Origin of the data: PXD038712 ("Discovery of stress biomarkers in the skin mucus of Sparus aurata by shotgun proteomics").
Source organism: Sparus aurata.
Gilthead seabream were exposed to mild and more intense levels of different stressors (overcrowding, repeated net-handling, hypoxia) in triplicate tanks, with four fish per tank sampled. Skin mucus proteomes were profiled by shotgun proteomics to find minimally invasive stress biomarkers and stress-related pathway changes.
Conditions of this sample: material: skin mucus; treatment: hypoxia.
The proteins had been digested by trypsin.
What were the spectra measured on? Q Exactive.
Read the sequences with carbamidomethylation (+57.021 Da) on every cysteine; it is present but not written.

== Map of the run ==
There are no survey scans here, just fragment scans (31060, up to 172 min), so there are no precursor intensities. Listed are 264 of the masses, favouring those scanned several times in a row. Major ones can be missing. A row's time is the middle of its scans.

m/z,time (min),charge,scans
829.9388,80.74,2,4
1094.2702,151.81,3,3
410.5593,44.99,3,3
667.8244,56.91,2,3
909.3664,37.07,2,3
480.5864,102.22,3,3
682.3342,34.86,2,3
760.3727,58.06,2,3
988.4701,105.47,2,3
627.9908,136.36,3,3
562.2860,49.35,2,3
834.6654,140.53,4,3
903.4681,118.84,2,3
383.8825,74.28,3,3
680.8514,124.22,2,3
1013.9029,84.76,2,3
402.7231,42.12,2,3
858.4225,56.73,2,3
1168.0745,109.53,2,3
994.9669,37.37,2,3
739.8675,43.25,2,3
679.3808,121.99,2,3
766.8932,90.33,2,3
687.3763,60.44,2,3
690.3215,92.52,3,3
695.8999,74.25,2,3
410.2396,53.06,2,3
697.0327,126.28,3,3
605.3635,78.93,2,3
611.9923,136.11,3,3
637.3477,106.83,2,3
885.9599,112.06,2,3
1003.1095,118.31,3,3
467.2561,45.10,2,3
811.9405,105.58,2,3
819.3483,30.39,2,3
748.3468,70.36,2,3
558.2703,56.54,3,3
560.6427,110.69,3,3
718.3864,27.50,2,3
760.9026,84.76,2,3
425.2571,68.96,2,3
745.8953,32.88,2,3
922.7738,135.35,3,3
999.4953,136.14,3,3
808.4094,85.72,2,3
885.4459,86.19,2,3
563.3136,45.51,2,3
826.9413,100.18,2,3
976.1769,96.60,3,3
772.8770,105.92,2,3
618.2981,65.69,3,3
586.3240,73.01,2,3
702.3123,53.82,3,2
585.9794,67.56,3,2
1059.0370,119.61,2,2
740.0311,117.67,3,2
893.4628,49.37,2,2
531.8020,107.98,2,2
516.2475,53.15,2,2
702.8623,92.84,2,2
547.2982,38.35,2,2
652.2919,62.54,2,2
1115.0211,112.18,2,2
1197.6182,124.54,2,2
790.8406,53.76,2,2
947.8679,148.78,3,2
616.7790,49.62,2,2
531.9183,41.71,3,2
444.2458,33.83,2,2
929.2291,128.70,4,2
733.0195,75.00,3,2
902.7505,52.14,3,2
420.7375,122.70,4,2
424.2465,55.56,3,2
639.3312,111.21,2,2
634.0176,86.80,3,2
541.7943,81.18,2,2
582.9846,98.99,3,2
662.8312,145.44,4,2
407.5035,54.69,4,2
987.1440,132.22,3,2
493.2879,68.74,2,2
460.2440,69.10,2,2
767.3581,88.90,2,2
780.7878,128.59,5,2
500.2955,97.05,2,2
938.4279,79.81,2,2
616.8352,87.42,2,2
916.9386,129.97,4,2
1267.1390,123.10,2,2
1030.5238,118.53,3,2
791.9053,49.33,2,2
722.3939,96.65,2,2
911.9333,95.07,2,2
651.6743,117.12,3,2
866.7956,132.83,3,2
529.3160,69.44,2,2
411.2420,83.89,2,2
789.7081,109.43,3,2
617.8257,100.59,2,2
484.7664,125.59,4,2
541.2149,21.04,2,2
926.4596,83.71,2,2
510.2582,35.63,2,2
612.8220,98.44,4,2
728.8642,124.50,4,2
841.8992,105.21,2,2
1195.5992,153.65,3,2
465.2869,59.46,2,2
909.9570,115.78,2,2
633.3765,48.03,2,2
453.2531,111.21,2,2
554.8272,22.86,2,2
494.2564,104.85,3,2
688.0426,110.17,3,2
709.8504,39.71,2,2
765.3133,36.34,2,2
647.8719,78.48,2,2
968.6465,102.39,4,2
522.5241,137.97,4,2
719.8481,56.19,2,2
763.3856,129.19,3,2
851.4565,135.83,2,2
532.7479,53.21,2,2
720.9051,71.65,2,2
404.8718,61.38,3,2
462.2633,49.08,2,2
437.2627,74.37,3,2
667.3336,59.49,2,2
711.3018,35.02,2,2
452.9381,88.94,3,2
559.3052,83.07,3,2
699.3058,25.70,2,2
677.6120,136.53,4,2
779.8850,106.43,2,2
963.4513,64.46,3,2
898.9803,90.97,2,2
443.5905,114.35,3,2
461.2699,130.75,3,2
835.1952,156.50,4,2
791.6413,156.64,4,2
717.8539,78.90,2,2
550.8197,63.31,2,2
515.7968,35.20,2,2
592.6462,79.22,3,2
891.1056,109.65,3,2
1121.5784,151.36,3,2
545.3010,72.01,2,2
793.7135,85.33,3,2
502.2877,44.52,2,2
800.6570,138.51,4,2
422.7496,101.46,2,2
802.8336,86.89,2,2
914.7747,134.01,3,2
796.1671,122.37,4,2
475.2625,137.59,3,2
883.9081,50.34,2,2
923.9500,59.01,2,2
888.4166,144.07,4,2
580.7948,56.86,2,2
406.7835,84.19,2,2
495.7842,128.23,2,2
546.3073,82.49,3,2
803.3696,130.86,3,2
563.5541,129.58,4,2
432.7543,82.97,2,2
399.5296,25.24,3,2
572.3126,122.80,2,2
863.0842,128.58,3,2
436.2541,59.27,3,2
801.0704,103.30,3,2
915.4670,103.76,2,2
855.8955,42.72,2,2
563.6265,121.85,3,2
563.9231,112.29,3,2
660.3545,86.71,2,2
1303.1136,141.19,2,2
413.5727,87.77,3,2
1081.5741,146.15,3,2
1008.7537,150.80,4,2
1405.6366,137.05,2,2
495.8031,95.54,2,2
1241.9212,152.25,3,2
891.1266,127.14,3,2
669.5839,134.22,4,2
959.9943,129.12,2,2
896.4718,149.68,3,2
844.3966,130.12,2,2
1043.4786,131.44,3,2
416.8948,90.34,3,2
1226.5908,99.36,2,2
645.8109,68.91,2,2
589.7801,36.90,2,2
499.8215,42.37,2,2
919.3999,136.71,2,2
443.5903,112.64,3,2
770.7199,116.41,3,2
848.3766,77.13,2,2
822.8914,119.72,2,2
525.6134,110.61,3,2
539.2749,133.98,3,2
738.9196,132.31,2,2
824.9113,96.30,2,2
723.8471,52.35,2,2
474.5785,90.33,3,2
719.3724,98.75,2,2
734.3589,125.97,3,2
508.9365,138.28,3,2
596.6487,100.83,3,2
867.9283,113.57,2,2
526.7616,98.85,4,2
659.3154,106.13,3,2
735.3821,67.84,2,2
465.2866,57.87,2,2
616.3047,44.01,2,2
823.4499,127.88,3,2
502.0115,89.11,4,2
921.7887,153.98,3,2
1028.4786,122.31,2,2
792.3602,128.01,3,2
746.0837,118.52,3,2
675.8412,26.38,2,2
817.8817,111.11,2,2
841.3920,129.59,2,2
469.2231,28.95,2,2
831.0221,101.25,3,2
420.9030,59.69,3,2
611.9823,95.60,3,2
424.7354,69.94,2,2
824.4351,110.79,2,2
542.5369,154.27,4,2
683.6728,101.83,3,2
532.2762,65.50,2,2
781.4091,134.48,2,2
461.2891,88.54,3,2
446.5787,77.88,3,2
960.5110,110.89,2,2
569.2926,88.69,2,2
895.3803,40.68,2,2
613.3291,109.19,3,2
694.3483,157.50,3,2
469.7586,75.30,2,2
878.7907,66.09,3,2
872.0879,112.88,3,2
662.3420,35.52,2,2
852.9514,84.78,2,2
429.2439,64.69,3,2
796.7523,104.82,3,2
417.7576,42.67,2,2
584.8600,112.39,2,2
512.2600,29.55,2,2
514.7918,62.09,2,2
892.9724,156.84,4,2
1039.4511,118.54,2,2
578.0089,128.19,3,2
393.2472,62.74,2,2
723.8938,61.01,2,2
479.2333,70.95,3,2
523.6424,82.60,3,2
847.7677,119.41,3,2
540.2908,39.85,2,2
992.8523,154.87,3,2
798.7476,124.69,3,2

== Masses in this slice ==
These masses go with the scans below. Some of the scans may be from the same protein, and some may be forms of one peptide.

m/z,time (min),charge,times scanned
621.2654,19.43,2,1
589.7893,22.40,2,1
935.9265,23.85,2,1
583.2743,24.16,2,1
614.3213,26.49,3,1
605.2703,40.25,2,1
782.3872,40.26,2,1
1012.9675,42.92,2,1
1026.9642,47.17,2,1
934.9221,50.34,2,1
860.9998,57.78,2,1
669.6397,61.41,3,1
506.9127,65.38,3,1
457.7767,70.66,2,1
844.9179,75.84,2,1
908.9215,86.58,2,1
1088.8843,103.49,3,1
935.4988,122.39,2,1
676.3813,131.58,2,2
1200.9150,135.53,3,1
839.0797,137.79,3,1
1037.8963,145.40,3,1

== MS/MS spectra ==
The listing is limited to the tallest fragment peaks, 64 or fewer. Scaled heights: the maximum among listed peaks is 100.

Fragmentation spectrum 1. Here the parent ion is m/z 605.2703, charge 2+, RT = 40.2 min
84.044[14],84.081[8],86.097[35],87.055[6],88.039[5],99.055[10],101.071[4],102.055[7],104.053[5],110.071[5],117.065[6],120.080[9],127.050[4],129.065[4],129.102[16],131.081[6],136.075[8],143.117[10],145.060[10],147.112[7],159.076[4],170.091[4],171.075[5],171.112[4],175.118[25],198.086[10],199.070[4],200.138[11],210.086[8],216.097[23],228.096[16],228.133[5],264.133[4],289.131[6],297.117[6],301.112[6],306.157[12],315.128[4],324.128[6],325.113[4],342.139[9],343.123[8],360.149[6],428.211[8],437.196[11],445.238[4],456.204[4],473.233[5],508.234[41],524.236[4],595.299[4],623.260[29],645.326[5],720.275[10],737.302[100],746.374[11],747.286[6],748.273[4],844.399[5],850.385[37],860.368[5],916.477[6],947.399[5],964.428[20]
Peptide matches:
1. GSTNINDAMMR [99%]
Fragment assignments: y6 (737.30); y4 (508.23); y7 (850.39); immonium L/I (86.10); y5 (623.26); y1 (175.12); int TN (216.10); y8 (964.43); b3-H2O (228.10); y2 (306.16); int NI-CO (200.14); y3 (437.20); b2 (145.06); int TN-H2O (198.09); y6-NH3 (720.28); b4-H2O (342.14); b4-NH3 (343.12); immonium N (87.06); a2 (117.07); b4 (360.15); y2-NH3 (289.13); int NDA (301.11); y8-NH3 (947.40); int NI (228.13); immonium D (88.04); b5 (473.23); immonium M (104.05); b5-NH3 (456.20); b2-H2O (127.05); y9-H2O 2+ (524.24); a5 (445.24)

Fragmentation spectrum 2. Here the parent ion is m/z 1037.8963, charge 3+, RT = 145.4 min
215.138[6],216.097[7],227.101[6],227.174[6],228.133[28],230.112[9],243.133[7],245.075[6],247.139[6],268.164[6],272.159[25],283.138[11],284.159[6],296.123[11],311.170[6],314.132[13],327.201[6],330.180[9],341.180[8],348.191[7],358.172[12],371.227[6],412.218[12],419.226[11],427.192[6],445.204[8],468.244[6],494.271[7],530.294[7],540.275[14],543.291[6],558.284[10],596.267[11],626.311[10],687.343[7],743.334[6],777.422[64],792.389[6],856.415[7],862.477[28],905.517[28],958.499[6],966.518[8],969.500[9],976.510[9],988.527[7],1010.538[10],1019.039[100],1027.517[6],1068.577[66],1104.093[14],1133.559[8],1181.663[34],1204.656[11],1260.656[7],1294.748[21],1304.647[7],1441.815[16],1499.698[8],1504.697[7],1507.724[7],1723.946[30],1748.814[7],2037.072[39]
Peptide matches:
1. TGAQSLFSLAVPSEPNAFLLYKPSVGVYR [90%]
Fragment assignments: y18 2+ (1019.04); y9 (1068.58); y7 (777.42); y18 (2037.07); y10 (1181.66); y15 (1723.95); y15 2+ (862.48); y8 (905.52); int SLA (272.16); y11 (1294.75); y12 (1441.82); b6-H2O (540.28); y20 2+ (1104.09); int PSE (314.13); b4 (358.17); int FSLA (419.23); int PSE-H2O (296.12); int PSEPNA (596.27); int PNA (283.14); b6 (558.28); int SLF-H2O (330.18); b3 (230.11); b10 (976.51); int PSVG (341.18); b5 (445.20); b7-H2O (687.34); int QS (216.10); int SLF (348.19); y4 (494.27); a6 (530.29); int EP (227.10); b5-H2O (427.19); int SLAV (371.23); b8 (792.39); int VPS (284.16); int LL (227.17); b10-H2O (958.50); int PNAFL (543.29); int AVP (268.16)

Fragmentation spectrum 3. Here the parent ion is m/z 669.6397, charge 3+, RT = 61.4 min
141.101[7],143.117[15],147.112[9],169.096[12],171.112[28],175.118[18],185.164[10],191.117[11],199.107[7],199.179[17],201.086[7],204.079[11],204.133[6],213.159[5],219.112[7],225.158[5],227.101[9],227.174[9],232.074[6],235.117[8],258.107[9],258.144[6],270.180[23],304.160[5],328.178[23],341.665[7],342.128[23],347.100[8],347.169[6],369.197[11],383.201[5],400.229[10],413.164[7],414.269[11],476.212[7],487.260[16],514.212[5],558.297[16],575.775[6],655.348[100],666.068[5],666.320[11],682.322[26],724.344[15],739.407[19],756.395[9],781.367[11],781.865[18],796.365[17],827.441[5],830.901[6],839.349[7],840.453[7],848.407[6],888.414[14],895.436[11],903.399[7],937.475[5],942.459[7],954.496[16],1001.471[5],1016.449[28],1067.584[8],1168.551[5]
Peptide matches:
1. AFQEYAEPEDATPASPQR [99%]
Fragment assignments: y6 (655.35); int PED (342.13); y6 2+ (328.18); y1 (175.12); y4 (487.26); y5 (558.30); a2 (191.12); y3 (400.23); y7 (756.40); y9 (942.46); b7 (839.35); b2 (219.11); b4 (476.21); int PEDA (413.16); b3 (347.17); y11-H2O 2+ (575.78); int PEDAT (514.21); y3-NH3 (383.20); y11 (1168.55)

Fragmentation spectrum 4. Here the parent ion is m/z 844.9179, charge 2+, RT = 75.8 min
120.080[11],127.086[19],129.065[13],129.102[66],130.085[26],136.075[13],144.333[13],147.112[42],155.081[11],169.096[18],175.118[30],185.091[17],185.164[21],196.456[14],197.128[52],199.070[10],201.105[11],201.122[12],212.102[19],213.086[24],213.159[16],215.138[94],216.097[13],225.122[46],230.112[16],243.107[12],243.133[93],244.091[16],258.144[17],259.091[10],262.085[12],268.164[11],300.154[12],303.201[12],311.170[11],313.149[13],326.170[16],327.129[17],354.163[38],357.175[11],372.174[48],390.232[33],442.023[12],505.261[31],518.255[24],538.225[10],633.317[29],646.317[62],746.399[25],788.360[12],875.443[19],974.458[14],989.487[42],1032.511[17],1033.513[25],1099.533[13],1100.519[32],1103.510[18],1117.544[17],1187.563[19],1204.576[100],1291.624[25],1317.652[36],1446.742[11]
Peptide matches:
1. ELELSQNELQDSGVK [99%]
Fragment assignments: y11 (1204.58); a2 (215.14); b2 (243.13); y1-H2O (129.10); b3 (372.17); b2-H2O (225.12); y1 (147.11); y9 (989.49); b3-H2O (354.16); y12 (1317.65); y4 (390.23); y10-NH3 (1100.52); y5 (505.26); y6 (633.32); y1-NH3 (130.09); y7 (746.40); y8 (875.44); y10 (1117.54); int NE (244.09); y10-H2O (1099.53); int SQ (216.10); int LS (201.12); int QN (243.11); y3 (303.20); int NEL (357.18)

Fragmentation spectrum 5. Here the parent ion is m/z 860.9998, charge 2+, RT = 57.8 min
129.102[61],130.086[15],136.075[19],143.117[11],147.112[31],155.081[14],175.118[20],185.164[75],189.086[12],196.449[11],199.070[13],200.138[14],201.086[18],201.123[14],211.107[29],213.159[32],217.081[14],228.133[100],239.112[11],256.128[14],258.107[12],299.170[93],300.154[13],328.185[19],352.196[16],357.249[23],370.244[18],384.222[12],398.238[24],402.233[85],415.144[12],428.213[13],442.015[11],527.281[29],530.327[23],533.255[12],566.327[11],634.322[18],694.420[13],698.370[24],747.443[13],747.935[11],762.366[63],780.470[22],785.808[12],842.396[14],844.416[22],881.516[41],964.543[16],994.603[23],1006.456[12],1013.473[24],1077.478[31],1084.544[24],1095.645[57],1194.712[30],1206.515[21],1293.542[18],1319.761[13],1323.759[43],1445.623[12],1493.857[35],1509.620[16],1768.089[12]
Peptide matches:
1. VQAVEVTITHLKPGTK [99%]
Fragment assignments: b2 (228.13); b3 (299.17); y4 (402.23); y1-H2O (129.10); y10 (1095.65); y12 (1323.76); y8 (881.52); y14 (1493.86); y1 (147.11); y11 (1194.71); b2-NH3 (211.11); b5 (527.28); b4 (398.24); y9 (994.60); y5 (530.33); y7 (780.47); a4 (370.24); int ITH (352.20); y1-NH3 (130.09); a2 (200.14); int VT (201.12); int PG (155.08); int PGT (256.13); int QAVE (428.21); int AVE (300.15); b12 (1319.76); y4-H2O (384.22); int TH (239.11)
Likely co-fragmented peptide: IVDTSEGEEPEEM(ox)LK/2 at m/z 861.39, with b2 (213.16); b3 (328.19); y6 (762.37); y9 (1077.48); y10 (1206.52); y11 (1293.54); y13 (1509.62)

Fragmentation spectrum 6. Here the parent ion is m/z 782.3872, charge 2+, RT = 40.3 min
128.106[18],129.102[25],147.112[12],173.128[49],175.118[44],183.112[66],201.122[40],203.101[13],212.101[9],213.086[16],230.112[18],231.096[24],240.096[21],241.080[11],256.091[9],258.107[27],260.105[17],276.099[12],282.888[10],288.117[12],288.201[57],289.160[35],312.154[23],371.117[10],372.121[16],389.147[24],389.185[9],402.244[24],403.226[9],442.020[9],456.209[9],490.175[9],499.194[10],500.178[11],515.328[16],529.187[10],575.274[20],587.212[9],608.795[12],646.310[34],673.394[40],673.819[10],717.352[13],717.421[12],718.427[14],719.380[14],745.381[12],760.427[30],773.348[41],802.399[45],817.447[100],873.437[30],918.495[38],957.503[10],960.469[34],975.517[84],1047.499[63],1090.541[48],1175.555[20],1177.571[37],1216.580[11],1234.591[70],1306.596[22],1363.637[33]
Peptide matches:
1. VTEGSDGTGSGTLLNR [99%]
Fragment assignments: y8 (817.45); y10 (975.52); y13 (1234.59); b2-H2O (183.11); a2 (173.13); y11 (1090.54); y1 (175.12); y6 (673.39); b2 (201.12); y9 (918.50); y12 (1177.57); y2 (289.16); y14 (1363.64); y7 (760.43); int TE (231.10); y3 (402.24); b3-H2O (312.15); int TE-H2O (213.09); y4 (515.33); int TE-CO (203.10); int TEG (288.12); y13-H2O 2+ (608.80); y13-H2O (1216.58); y10-H2O (957.50); b5-H2O (456.21)

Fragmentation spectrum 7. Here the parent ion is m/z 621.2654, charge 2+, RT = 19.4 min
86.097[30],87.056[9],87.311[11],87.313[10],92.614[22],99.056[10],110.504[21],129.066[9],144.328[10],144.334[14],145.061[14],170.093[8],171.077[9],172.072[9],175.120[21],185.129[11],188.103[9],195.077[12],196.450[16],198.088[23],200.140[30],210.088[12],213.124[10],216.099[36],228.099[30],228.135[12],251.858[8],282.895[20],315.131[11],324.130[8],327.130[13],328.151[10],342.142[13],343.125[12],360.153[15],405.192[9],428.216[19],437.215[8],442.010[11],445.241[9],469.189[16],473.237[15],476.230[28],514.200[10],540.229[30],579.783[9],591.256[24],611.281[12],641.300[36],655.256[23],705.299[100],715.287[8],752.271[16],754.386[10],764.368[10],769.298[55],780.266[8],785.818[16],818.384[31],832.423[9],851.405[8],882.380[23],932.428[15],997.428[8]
Against scan 1, the neutral mass is about 31.99 Da heavier. The peaks in common include scan 1's b2, b4, b5 and y1. Moved by the same mass: scan 1's y3 to 469.19, y4 to 540.23, y5 to 655.26, y6 to 769.30, y7 to 882.38.
Peptide matches:
1. GSTNINDAM(ox)M(ox)R [99%]
Fragment assignments: y6-CH4SO (705.30); y6 (769.30); y7-CH4SO (818.38); immonium L/I (86.10); b3-H2O (228.10); y4 (540.23); y4-CH4SO (476.23); y5-CH4SO (591.26); y7 (882.38); y5 (655.26); y1 (175.12); y3 (469.19); y6-NH3 (752.27); b5 (473.24); y8-CH4SO (932.43); b4 (360.15); b2 (145.06); b4-H2O (342.14); b4-NH3 (343.13); a5 (445.24); y3-CH4SO (405.19); immonium N (87.06)

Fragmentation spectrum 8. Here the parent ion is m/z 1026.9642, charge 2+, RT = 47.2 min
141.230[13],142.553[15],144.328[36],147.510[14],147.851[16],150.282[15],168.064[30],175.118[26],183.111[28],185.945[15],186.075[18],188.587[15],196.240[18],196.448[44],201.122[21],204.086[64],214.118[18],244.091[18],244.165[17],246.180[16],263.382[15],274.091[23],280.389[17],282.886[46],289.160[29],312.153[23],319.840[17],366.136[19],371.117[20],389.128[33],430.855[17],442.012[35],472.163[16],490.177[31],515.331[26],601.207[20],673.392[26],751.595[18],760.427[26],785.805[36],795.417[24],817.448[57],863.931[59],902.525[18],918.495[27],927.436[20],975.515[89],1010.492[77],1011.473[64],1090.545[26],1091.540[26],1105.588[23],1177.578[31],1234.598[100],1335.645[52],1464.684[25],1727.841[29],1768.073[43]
Peptide matches:
1. VTEGSDETGSDGTGSGTLLNR [75%]
Fragment assignments: y13 (1234.60); y10 (975.52); y8 (817.45); y14 (1335.65); int EGSD (389.13); y12 (1177.58); y2 (289.16); b2-H2O (183.11); y9 (918.50); y1 (175.12); y4 (515.33); y7 (760.43); y6 (673.39); y11 M+1 (1091.54); y11 (1090.55); y15 (1464.68); b3-H2O (312.15); b2 (201.12)

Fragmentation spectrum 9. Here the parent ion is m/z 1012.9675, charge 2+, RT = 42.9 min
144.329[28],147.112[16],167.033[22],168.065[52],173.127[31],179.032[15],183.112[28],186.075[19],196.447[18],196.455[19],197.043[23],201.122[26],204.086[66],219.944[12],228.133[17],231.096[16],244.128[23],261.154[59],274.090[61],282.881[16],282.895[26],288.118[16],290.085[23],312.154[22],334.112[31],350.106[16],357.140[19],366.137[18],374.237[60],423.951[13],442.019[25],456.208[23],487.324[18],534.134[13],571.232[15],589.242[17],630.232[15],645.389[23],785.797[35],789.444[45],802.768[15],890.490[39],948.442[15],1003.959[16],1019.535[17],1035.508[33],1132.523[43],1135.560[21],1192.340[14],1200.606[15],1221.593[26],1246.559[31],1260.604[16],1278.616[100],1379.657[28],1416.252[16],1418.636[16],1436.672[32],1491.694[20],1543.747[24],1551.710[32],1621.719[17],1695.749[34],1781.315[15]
Peptide matches:
1. VTEGSDGTGSDETGSGTLLNK [99%]
Fragment assignments: y13 (1278.62); y3 (374.24); y2 (261.15); y8 (789.44); y9 (890.49); y18 (1695.75); y16 (1551.71); y15 (1436.67); a2 (173.13); b2-H2O (183.11); y14 (1379.66); b2 (201.12); y12 (1221.59); b5-H2O (456.21); y6 (645.39); y2-NH3 (244.13); b3-H2O (312.15); y4 (487.32); y17-NH3 (1621.72); b6 (589.24); y10 (1019.54); int LN (228.13); y1 (147.11); int TEG (288.12); int TE (231.10); p-H2O 2+ (1003.96); y13-H2O (1260.60); b6-H2O (571.23)

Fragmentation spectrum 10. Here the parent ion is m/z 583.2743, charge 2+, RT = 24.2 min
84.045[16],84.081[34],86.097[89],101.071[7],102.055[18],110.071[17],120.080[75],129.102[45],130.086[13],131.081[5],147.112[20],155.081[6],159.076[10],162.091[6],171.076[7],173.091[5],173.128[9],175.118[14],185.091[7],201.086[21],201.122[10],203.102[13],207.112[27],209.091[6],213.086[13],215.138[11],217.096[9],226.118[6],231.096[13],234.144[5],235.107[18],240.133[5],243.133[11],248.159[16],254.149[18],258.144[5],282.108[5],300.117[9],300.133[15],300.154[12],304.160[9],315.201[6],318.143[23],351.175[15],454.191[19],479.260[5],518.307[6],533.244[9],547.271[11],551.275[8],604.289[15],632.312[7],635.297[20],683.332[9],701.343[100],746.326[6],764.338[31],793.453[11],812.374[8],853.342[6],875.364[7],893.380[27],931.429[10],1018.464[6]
Peptide matches:
1. FSTEPGPSDTK [99%]
Fragment assignments: y7 (701.34); immonium F (120.08); y1-H2O (129.10); immonium K-NH3 (84.08); a2 (207.11); b3-H2O (318.14); y1 (147.11); int PGPSD (454.19); immonium E (102.06); b2 (235.11); y2 (248.16); immonium E-H2O (84.05); y7 2+ (351.18); y6 (604.29); y1-NH3 (130.09); y5 (547.27); y9 (931.43); b2-H2O (217.10); int PSD (300.12); y7-H2O (683.33); y8-H2O (812.37); y10 (1018.46); int PSD-H2O (282.11)

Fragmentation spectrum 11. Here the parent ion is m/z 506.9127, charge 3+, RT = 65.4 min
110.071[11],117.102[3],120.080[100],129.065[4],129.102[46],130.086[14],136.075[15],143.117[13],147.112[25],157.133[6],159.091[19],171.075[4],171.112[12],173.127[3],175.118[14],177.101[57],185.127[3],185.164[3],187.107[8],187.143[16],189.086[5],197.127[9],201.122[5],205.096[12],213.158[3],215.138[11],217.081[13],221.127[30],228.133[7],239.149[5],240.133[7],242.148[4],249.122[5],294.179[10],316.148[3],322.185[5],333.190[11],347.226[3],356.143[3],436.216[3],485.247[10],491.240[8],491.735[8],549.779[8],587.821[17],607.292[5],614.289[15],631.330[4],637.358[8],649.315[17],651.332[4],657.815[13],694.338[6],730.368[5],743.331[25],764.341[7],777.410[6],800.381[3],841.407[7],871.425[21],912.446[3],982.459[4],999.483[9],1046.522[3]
Peptide matches:
1. GFTDVQKEEYFR [99%]
Fragment assignments: immonium F (120.08); a2 (177.10); int FT-CO (221.13); y5 (743.33); y6 (871.43); immonium Y (136.08); y4 (614.29); y1 (175.12); y10 2+ (657.82); int TD (217.08); b2 (205.10); y3 (485.25); y7 (999.48); y7-H2O 2+ (491.24); y7-NH3 2+ (491.74); y8 2+ (549.78); int VQ (228.13); y9 2+ (607.29); y2 (322.19); int FT (249.12); int TD-CO (189.09); y7-NH3 (982.46); int TDV (316.15); y6 2+ (436.22)

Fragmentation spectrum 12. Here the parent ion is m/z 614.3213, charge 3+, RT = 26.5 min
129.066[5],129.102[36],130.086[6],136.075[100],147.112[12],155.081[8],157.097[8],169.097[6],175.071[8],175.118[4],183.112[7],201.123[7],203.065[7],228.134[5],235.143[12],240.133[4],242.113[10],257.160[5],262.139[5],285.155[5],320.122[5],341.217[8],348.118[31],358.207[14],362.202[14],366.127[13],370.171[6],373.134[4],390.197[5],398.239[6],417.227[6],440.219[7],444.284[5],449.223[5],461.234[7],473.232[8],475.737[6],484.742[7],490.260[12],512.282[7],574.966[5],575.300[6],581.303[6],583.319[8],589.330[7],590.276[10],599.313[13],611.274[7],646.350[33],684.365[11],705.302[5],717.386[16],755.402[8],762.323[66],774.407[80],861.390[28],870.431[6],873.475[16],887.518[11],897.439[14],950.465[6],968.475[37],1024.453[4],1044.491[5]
Peptide matches:
1. KTGAPGSPGSGAVGAGVQGSAK [99%]
Fragment assignments: y9 (774.41); b12 (968.48); y1-H2O (129.10); y7 (646.35); y8 (717.39); y10 (873.48); y4 (362.20); b11 (897.44); b4 (358.21); b7 (599.31); y1 (147.11); y5 (490.26); int PGS (242.11); y5-NH3 (473.23); b12 2+ (484.74); y2-NH3 (201.12); y6 (589.33); b11-H2O 2+ (440.22); b6 (512.28); int PGSGA (370.17); y1-NH3 (130.09); b7-H2O (581.30); b12-H2O 2+ (475.74); b12-H2O (950.47); b11 2+ (449.22); int GVQ (285.16); b5 2+ (228.13)

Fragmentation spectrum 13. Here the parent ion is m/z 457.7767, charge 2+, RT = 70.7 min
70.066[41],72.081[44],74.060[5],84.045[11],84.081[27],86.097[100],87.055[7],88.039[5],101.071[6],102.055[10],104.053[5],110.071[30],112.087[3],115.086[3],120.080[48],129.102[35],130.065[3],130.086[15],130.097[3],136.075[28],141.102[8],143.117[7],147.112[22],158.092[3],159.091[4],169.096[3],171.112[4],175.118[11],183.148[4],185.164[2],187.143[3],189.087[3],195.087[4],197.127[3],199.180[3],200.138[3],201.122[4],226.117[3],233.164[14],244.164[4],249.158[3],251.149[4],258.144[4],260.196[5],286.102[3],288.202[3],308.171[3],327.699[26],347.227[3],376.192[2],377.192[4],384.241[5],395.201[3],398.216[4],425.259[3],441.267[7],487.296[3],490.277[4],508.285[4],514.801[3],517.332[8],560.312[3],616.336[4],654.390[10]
Peptide matches:
1. FLHGLSLK [99%]
Fragment assignments: immonium L/I (86.10); immonium F (120.08); y1-H2O (129.10); immonium H (110.07); immonium K-NH3 (84.08); y6 2+ (327.70); y1 (147.11); y1-NH3 (130.09); a2 (233.16); y6 (654.39); y5 (517.33); int GL-CO (143.12); y2 (260.20); y7 2+ (384.24); int LS (201.12); b3 (398.22); int LH (251.15); int HG (195.09); int GLS (258.14); int GL (171.11); int LHG (308.17); y3 (347.23); int HGLS (395.20)

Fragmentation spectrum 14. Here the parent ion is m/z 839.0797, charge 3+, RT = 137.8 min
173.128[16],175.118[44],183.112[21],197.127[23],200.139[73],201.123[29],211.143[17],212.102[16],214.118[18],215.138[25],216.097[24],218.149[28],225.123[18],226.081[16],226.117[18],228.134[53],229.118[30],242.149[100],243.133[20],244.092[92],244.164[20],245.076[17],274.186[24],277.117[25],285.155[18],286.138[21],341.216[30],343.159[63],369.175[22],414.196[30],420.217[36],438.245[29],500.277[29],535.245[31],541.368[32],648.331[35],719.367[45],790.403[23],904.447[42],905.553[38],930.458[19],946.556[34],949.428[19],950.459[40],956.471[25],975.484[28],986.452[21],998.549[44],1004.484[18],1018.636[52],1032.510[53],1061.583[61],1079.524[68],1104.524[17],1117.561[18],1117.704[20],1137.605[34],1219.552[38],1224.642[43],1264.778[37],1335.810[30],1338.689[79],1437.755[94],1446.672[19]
Peptide matches:
1. LEDQASALQINLDEANAALDSASR [99%]
Fragment assignments: int NLD (343.16); y7 (719.37); y1 (175.12); y9 (904.45); y12 (1219.55); y4 (420.22); y6 (648.33); y5 (535.25); int INL (341.22); y10 (975.48); a2 (215.14); b9 (956.47); y8 (790.40); b2 (243.13); y14 (1446.67); b2-H2O (225.12); y11 (1104.52)

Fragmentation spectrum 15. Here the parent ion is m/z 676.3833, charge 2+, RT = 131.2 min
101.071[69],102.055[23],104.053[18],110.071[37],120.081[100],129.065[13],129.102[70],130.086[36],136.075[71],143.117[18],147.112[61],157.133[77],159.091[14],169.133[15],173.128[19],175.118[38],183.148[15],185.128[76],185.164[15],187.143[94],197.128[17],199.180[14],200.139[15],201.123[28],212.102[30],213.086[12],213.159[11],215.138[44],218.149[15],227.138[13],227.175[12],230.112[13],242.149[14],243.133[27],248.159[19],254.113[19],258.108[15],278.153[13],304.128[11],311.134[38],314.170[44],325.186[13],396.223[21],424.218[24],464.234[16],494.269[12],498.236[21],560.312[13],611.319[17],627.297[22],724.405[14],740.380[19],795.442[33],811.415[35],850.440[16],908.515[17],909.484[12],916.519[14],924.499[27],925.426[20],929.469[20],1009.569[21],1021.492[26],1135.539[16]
Peptide matches:
1. TLQTIALLGYMK [99%]
Fragment assignments: a2 (187.14); immonium Y (136.08); y1-H2O (129.10); immonium Q (101.07); y1 (147.11); b2 (215.14); y1-NH3 (130.09); y7 (795.44); y4 (498.24); y9 (1009.57); immonium M (104.05); y8 (908.52); y5 (611.32); b2-H2O (197.13); y6 (724.41); y10-H2O 2+ (560.31); y2 (278.15); b3-H2O (325.19)

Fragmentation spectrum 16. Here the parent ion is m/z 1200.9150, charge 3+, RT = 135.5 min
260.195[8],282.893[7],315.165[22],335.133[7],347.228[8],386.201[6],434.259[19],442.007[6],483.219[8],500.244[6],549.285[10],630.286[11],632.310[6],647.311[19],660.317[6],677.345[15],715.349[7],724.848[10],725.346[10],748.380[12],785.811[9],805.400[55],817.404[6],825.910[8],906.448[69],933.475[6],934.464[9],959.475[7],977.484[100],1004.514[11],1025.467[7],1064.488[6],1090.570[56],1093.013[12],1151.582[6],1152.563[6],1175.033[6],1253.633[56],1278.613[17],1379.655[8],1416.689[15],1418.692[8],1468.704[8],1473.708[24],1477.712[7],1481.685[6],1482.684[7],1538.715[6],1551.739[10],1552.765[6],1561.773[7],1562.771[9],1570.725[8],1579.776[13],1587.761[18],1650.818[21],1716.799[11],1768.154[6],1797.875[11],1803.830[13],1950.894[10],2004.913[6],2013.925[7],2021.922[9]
Peptide matches:
1. TNVANFPGHSGPVTSIAFSENGYYLATGAQDSSLK [99%]
Fragment assignments: y10 (977.48); y9 (906.45); y11 (1090.57); y12 (1253.63); y8 (805.40); y14 (1473.71); b3 (315.17); b17 (1650.82); b6 (647.31); y4 (434.26); y15 (1587.76); b13 (1278.61); y6 (677.35); y13 (1416.69); b16 (1579.78); y17 (1803.83); y7 (748.38); b22 2+ (1093.01); b18 (1797.88); b6-NH3 (630.29); y16 (1716.80); y18 (1950.89); b15-NH3 2+ (725.35); b15-H2O 2+ (724.85); y5 (549.29); y19 (2021.92); b16-H2O M+1 (1562.77); b17 2+ (825.91); b5-NH3 (483.22); y3 (347.23); y29-H2O 2+ (1468.70); b14 (1379.66); y15-NH3 (1570.73); y2 (260.20); b10 (1025.47); int NGY (335.13); y29 2+ (1477.71); b16-H2O (1561.77); y10-H2O (959.48); b4 (386.20); y19-NH3 (2004.91); b17-NH3 2+ (817.40); b5 (500.24); y6-NH3 (660.32)

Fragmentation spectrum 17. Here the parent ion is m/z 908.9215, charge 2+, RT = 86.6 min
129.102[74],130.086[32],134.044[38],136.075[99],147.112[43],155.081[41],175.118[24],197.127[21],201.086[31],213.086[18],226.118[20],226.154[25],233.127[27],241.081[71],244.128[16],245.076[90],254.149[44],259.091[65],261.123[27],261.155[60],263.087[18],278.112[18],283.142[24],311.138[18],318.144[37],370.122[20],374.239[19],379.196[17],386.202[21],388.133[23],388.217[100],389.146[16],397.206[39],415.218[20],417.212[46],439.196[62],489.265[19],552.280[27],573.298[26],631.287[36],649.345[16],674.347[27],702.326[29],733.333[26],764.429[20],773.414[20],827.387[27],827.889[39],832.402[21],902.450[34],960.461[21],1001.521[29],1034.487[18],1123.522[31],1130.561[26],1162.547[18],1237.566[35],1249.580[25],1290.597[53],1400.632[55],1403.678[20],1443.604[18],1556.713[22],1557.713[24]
Peptide matches:
1. YPGVYNYQVEDDINK [99%]
Fragment assignments: immonium Y (136.08); y1-H2O (129.10); y2 (261.16); y11 (1400.63); b4 (417.21); int PGV (254.15); y1 (147.11); y14 2+ M+1 (827.89); b3 (318.14); y10 (1237.57); y1-NH3 (130.09); y9 (1123.52); b2 (261.12); y14 2+ (827.39); a2 (233.13); y6 (733.33); y7 (832.40); y8 (960.46); y3 (374.24); y4 (489.27); b12 (1443.60); y2-NH3 (244.13)
Likely co-fragmented peptide: EALTLCEVEVTGQPSGK/2 at m/z 909.45, with b2 (201.09); y4 (388.22); b4 (415.22); y6 (573.30); y7 (674.35); y8 (773.41); y9 (902.45); y10 (1001.52); y11 (1130.56); y12 (1290.60); y13 (1403.68)

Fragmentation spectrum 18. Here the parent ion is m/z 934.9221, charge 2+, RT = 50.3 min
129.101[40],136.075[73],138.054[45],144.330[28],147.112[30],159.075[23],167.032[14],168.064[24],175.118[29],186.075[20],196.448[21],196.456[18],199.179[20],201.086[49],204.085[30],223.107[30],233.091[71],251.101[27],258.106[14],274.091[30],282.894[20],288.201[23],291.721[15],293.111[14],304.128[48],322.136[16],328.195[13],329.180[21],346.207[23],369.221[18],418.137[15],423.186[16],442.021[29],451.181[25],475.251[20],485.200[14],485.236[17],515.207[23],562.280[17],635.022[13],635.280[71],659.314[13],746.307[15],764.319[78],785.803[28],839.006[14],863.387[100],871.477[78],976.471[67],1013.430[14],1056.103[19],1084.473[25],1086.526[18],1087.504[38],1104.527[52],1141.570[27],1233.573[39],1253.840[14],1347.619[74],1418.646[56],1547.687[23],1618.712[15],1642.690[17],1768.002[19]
Peptide matches:
1. YSAEANEQLVECEQAK [99%]
Fragment assignments: y7 (863.39); y6 (764.32); y11 (1347.62); immonium Y (136.08); b2-H2O (233.09); y5 (635.28); y8 (976.47); y12 (1418.65); y9 (1104.53); int AE (201.09); b3-H2O (304.13); y1-H2O (129.10); y10 (1233.57); b10-H2O (1087.50); a2 (223.11); y1 (147.11); b2 (251.10); b4 (451.18); y13 (1547.69); y3 (346.21); int SA (159.08); y3-NH3 (329.18); y4 (475.25); y9-H2O (1086.53); int NEQL (485.24); b3 (322.14); a4 (423.19); y6-H2O (746.31); y14 (1618.71); int CEQ (418.14); int EQ (258.11); y3-H2O (328.20)

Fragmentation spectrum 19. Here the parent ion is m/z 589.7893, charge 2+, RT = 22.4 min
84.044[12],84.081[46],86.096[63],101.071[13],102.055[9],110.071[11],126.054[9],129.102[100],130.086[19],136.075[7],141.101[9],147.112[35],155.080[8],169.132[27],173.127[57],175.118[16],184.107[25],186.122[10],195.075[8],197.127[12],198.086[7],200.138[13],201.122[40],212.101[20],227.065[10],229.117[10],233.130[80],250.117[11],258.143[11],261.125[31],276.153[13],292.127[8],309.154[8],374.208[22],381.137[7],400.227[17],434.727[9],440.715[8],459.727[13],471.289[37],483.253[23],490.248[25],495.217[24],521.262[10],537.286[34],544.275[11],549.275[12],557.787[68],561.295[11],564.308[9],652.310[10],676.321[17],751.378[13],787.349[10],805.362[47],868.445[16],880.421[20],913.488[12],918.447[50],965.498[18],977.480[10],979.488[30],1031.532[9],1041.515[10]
Peptide matches:
1. M(ox)LIEDREEK [99%]
Fragment assignments: y1-H2O (129.10); a2 (233.13); p-CH4SO 2+ (557.79); immonium L/I (86.10); y7 (918.45); y6 (805.36); immonium K-NH3 (84.08); y1 (147.11); b2 (261.13); b3 (374.21); y1-NH3 (130.09); y5 (676.32); y2 (276.15); y7 2+ (459.73); immonium E-H2O (84.04); b2-CH4SO (197.13); y4 (561.30); y2-H2O (258.14); y6-H2O (787.35); immonium E (102.06); y8 (1031.53)
Likely co-fragmented peptide: TVVEVDHPQR/2 at m/z 590.31, with y1 (175.12); b2 (201.12); y3 (400.23); y4 (537.29); y5 (652.31); y6 (751.38); y7 (880.42); y8 (979.49)

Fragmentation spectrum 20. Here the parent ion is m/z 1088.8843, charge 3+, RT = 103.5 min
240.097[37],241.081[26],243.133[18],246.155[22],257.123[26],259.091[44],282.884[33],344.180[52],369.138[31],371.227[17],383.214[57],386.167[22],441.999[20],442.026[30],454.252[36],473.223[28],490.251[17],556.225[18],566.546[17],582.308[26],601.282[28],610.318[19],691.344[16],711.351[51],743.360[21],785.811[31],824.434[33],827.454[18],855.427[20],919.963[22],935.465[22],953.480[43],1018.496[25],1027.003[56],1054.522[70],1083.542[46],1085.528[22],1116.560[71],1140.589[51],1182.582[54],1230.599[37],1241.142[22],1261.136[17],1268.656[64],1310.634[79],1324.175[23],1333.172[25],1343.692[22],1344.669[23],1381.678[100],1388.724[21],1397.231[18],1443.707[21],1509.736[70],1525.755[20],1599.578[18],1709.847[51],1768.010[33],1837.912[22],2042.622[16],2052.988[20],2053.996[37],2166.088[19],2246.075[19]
Peptide matches:
1. TLEEQQGSLLLSQQSLQAQQTELEQAHAR [99%]
Fragment assignments: y12 (1381.68); y11 (1310.63); y9 (1054.52); y13 (1509.74); y23 2+ (1268.66); y3 (383.21); y18 2+ (1027.00); y10 (1182.58); b3 (344.18); y15 (1709.85); y6 (711.35); y19 2+ (1083.54); int EE (259.09); y8 (953.48); y18 M+1 (2054.00); y4 (454.25); y7 (824.43); b5 (601.28); b4 (473.22); int EE-H2O (241.08); y5 (582.31); int QQ (257.12); y18-NH3 2+ (1018.50); y24-NH3 2+ (1324.18); y2 (246.16); int EQQ (386.17); y8-H2O (935.47); y16 (1837.91); y27 2+ (1525.76); y15 2+ (855.43); y18 (2052.99); y19 (2166.09); int LE (243.13); int GSLL (371.23); y12 2+ (691.34)

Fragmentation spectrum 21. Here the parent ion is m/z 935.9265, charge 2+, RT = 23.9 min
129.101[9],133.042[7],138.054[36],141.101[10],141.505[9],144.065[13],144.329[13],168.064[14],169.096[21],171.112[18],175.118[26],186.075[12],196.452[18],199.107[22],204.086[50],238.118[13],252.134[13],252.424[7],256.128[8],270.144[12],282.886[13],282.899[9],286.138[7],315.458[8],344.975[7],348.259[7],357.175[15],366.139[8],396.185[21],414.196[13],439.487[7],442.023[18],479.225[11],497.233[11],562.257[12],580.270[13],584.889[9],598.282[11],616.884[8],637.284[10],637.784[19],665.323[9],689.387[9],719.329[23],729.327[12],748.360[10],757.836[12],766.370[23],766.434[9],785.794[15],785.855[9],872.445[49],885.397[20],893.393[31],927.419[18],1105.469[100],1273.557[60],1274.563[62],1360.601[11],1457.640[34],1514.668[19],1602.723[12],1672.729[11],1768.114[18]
Peptide matches:
1. TPASGPSPAPDSSPSTGSDR [99%]
Fragment assignments: y11 (1105.47); y13 M+1 (1274.56); y13 (1273.56); y15 (1457.64); y9 (893.39); y1 (175.12); y7 (719.33); b9 (766.37); b2 (199.11); int PA (169.10); b5-H2O (396.19); y19 2+ (885.40); y16 (1514.67); a2 (171.11); b4 (357.18); b5 (414.20); int PAS-H2O (238.12); b7-H2O (580.27); b3-H2O (252.13); y16 2+ (757.84); y15 2+ (729.33); b3 (270.14); int PASGPS (497.23); y14 (1360.60); b7 (598.28); y18 (1672.73); int PA-CO (141.10); y13 2+ (637.28); b9-H2O (748.36); int PAS (256.13); int PST (286.14)

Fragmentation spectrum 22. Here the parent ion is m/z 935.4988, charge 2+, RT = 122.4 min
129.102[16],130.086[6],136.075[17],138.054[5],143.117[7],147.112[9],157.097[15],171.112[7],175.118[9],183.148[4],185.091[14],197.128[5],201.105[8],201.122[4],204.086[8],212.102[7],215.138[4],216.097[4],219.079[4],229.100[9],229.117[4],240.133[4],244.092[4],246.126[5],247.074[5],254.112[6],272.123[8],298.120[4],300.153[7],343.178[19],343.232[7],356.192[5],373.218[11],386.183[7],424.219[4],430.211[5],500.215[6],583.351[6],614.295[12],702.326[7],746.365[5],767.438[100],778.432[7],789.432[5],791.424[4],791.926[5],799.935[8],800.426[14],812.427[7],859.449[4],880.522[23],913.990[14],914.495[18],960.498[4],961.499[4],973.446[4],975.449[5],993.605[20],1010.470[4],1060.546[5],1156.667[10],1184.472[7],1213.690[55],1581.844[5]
Peptide matches:
1. SPSPMR(cit)GYLIPSPLPTR [90%]
Fragment assignments: y7 (767.44); y11 (1213.69); y8 (880.52); y9 (993.61); immonium Y (136.08); a2 (157.10); b2 (185.09); y3 (373.22); y10 (1156.67); int PM (229.10); y1 (175.12); y14 2+ (799.94); b3 (272.12); int PM-CO (201.11); int PMR(cit) (386.18); y5 (583.35); b3-H2O (254.11); b5 (500.22); y3-NH3 (356.19); y14-NH3 (1581.84); y14-NH3 2+ M+1 (791.93); b9-NH3 (973.45); y14-NH3 2+ (791.42)

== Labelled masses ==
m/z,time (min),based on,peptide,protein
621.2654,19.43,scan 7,GSTNINDAM(ox)M(ox)R,ITIH3
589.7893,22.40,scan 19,M(ox)LIEDREEK,ITIH3
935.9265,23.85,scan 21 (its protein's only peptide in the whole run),TPASGPSPAPDSSPSTGSDR,itchb (rests on one peptide)
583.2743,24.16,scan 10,FSTEPGPSDTK,NACHT domain-containing protein (A0A671XH63)
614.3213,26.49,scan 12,KTGAPGSPGSGAVGAGVQGSAK,DYNC1LI2
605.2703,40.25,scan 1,GSTNINDAMMR,ITIH3
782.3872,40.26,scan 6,VTEGSDGTGSGTLLNR,a variant or close relative of NACHT domain-containing protein (A0A671XH63)
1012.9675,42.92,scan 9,VTEGSDGTGSDETGSGTLLNK,a variant or close relative of NACHT domain-containing protein (A0A671XH63)
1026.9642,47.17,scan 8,VTEGSDETGSDGTGSGTLLNR (uncertain),"a variant or close relative of NACHT domain-containing protein (A0A671XH63), if the peptide is right"
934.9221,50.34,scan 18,YSAEANEQLVECEQAK,ERO1A
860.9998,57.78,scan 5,VQAVEVTITHLKPGTK,carhsp1
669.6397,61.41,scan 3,AFQEYAEPEDATPASPQR,DYNC1LI2
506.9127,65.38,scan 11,GFTDVQKEEYFR,NACHT domain-containing protein (A0A671XH63)
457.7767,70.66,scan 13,FLHGLSLK,NACHT domain-containing protein (A0A671XH63)
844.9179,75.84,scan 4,ELELSQNELQDSGVK,a variant or close relative of NACHT domain-containing protein (A0A671XH63)
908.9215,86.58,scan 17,YPGVYNYQVEDDINK,NAE1
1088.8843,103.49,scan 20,TLEEQQGSLLLSQQSLQAQQTELEQAHAR,TRIP11
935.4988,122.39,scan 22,SPSPMR(cit)GYLIPSPLPTR,carhsp1
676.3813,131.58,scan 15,TLQTIALLGYMK,SMARCA1
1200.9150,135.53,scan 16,TNVANFPGHSGPVTSIAFSENGYYLATGAQDSSLK,PRPF19
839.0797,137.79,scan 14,LEDQASALQINLDEANAALDSASR,TRIP11
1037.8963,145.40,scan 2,TGAQSLFSLAVPSEPNAFLLYKPSVGVYR,Pentraxin family member (A0A671V938)

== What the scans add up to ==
- Scans 1, 7 and 19: 2 peptides of Inter-alpha-trypsin inhibitor heavy chain H3 (ITIH3, A0A671VC43). These scans cover residues 372-382 and 386-394 of its 886 residues.
- Scans 3 and 12: 2 peptides of Dynein light intermediate chain (DYNC1LI2, A0A671TMC1). These scans cover residues 173-190 and 417-438 of its 494 residues.
- Scans 4, 6, 9, 10, 11 and 13: 6 peptides of NACHT domain-containing protein (A0A671XH63) or of its close relatives. Scan 8 may belong here too.
- Scans 5 and 22: 2 peptides of Calcium regulated heat stable protein 1 (carhsp1, A0A671XST8). These scans cover residues 45-61 and 136-151 of its 162 residues.
- Scans 14 and 20: 2 peptides of Thyroid hormone receptor interactor 11 (TRIP11, A0A671X5V3). These scans cover residues 902-930 and 1700-1723 of its 1967 residues.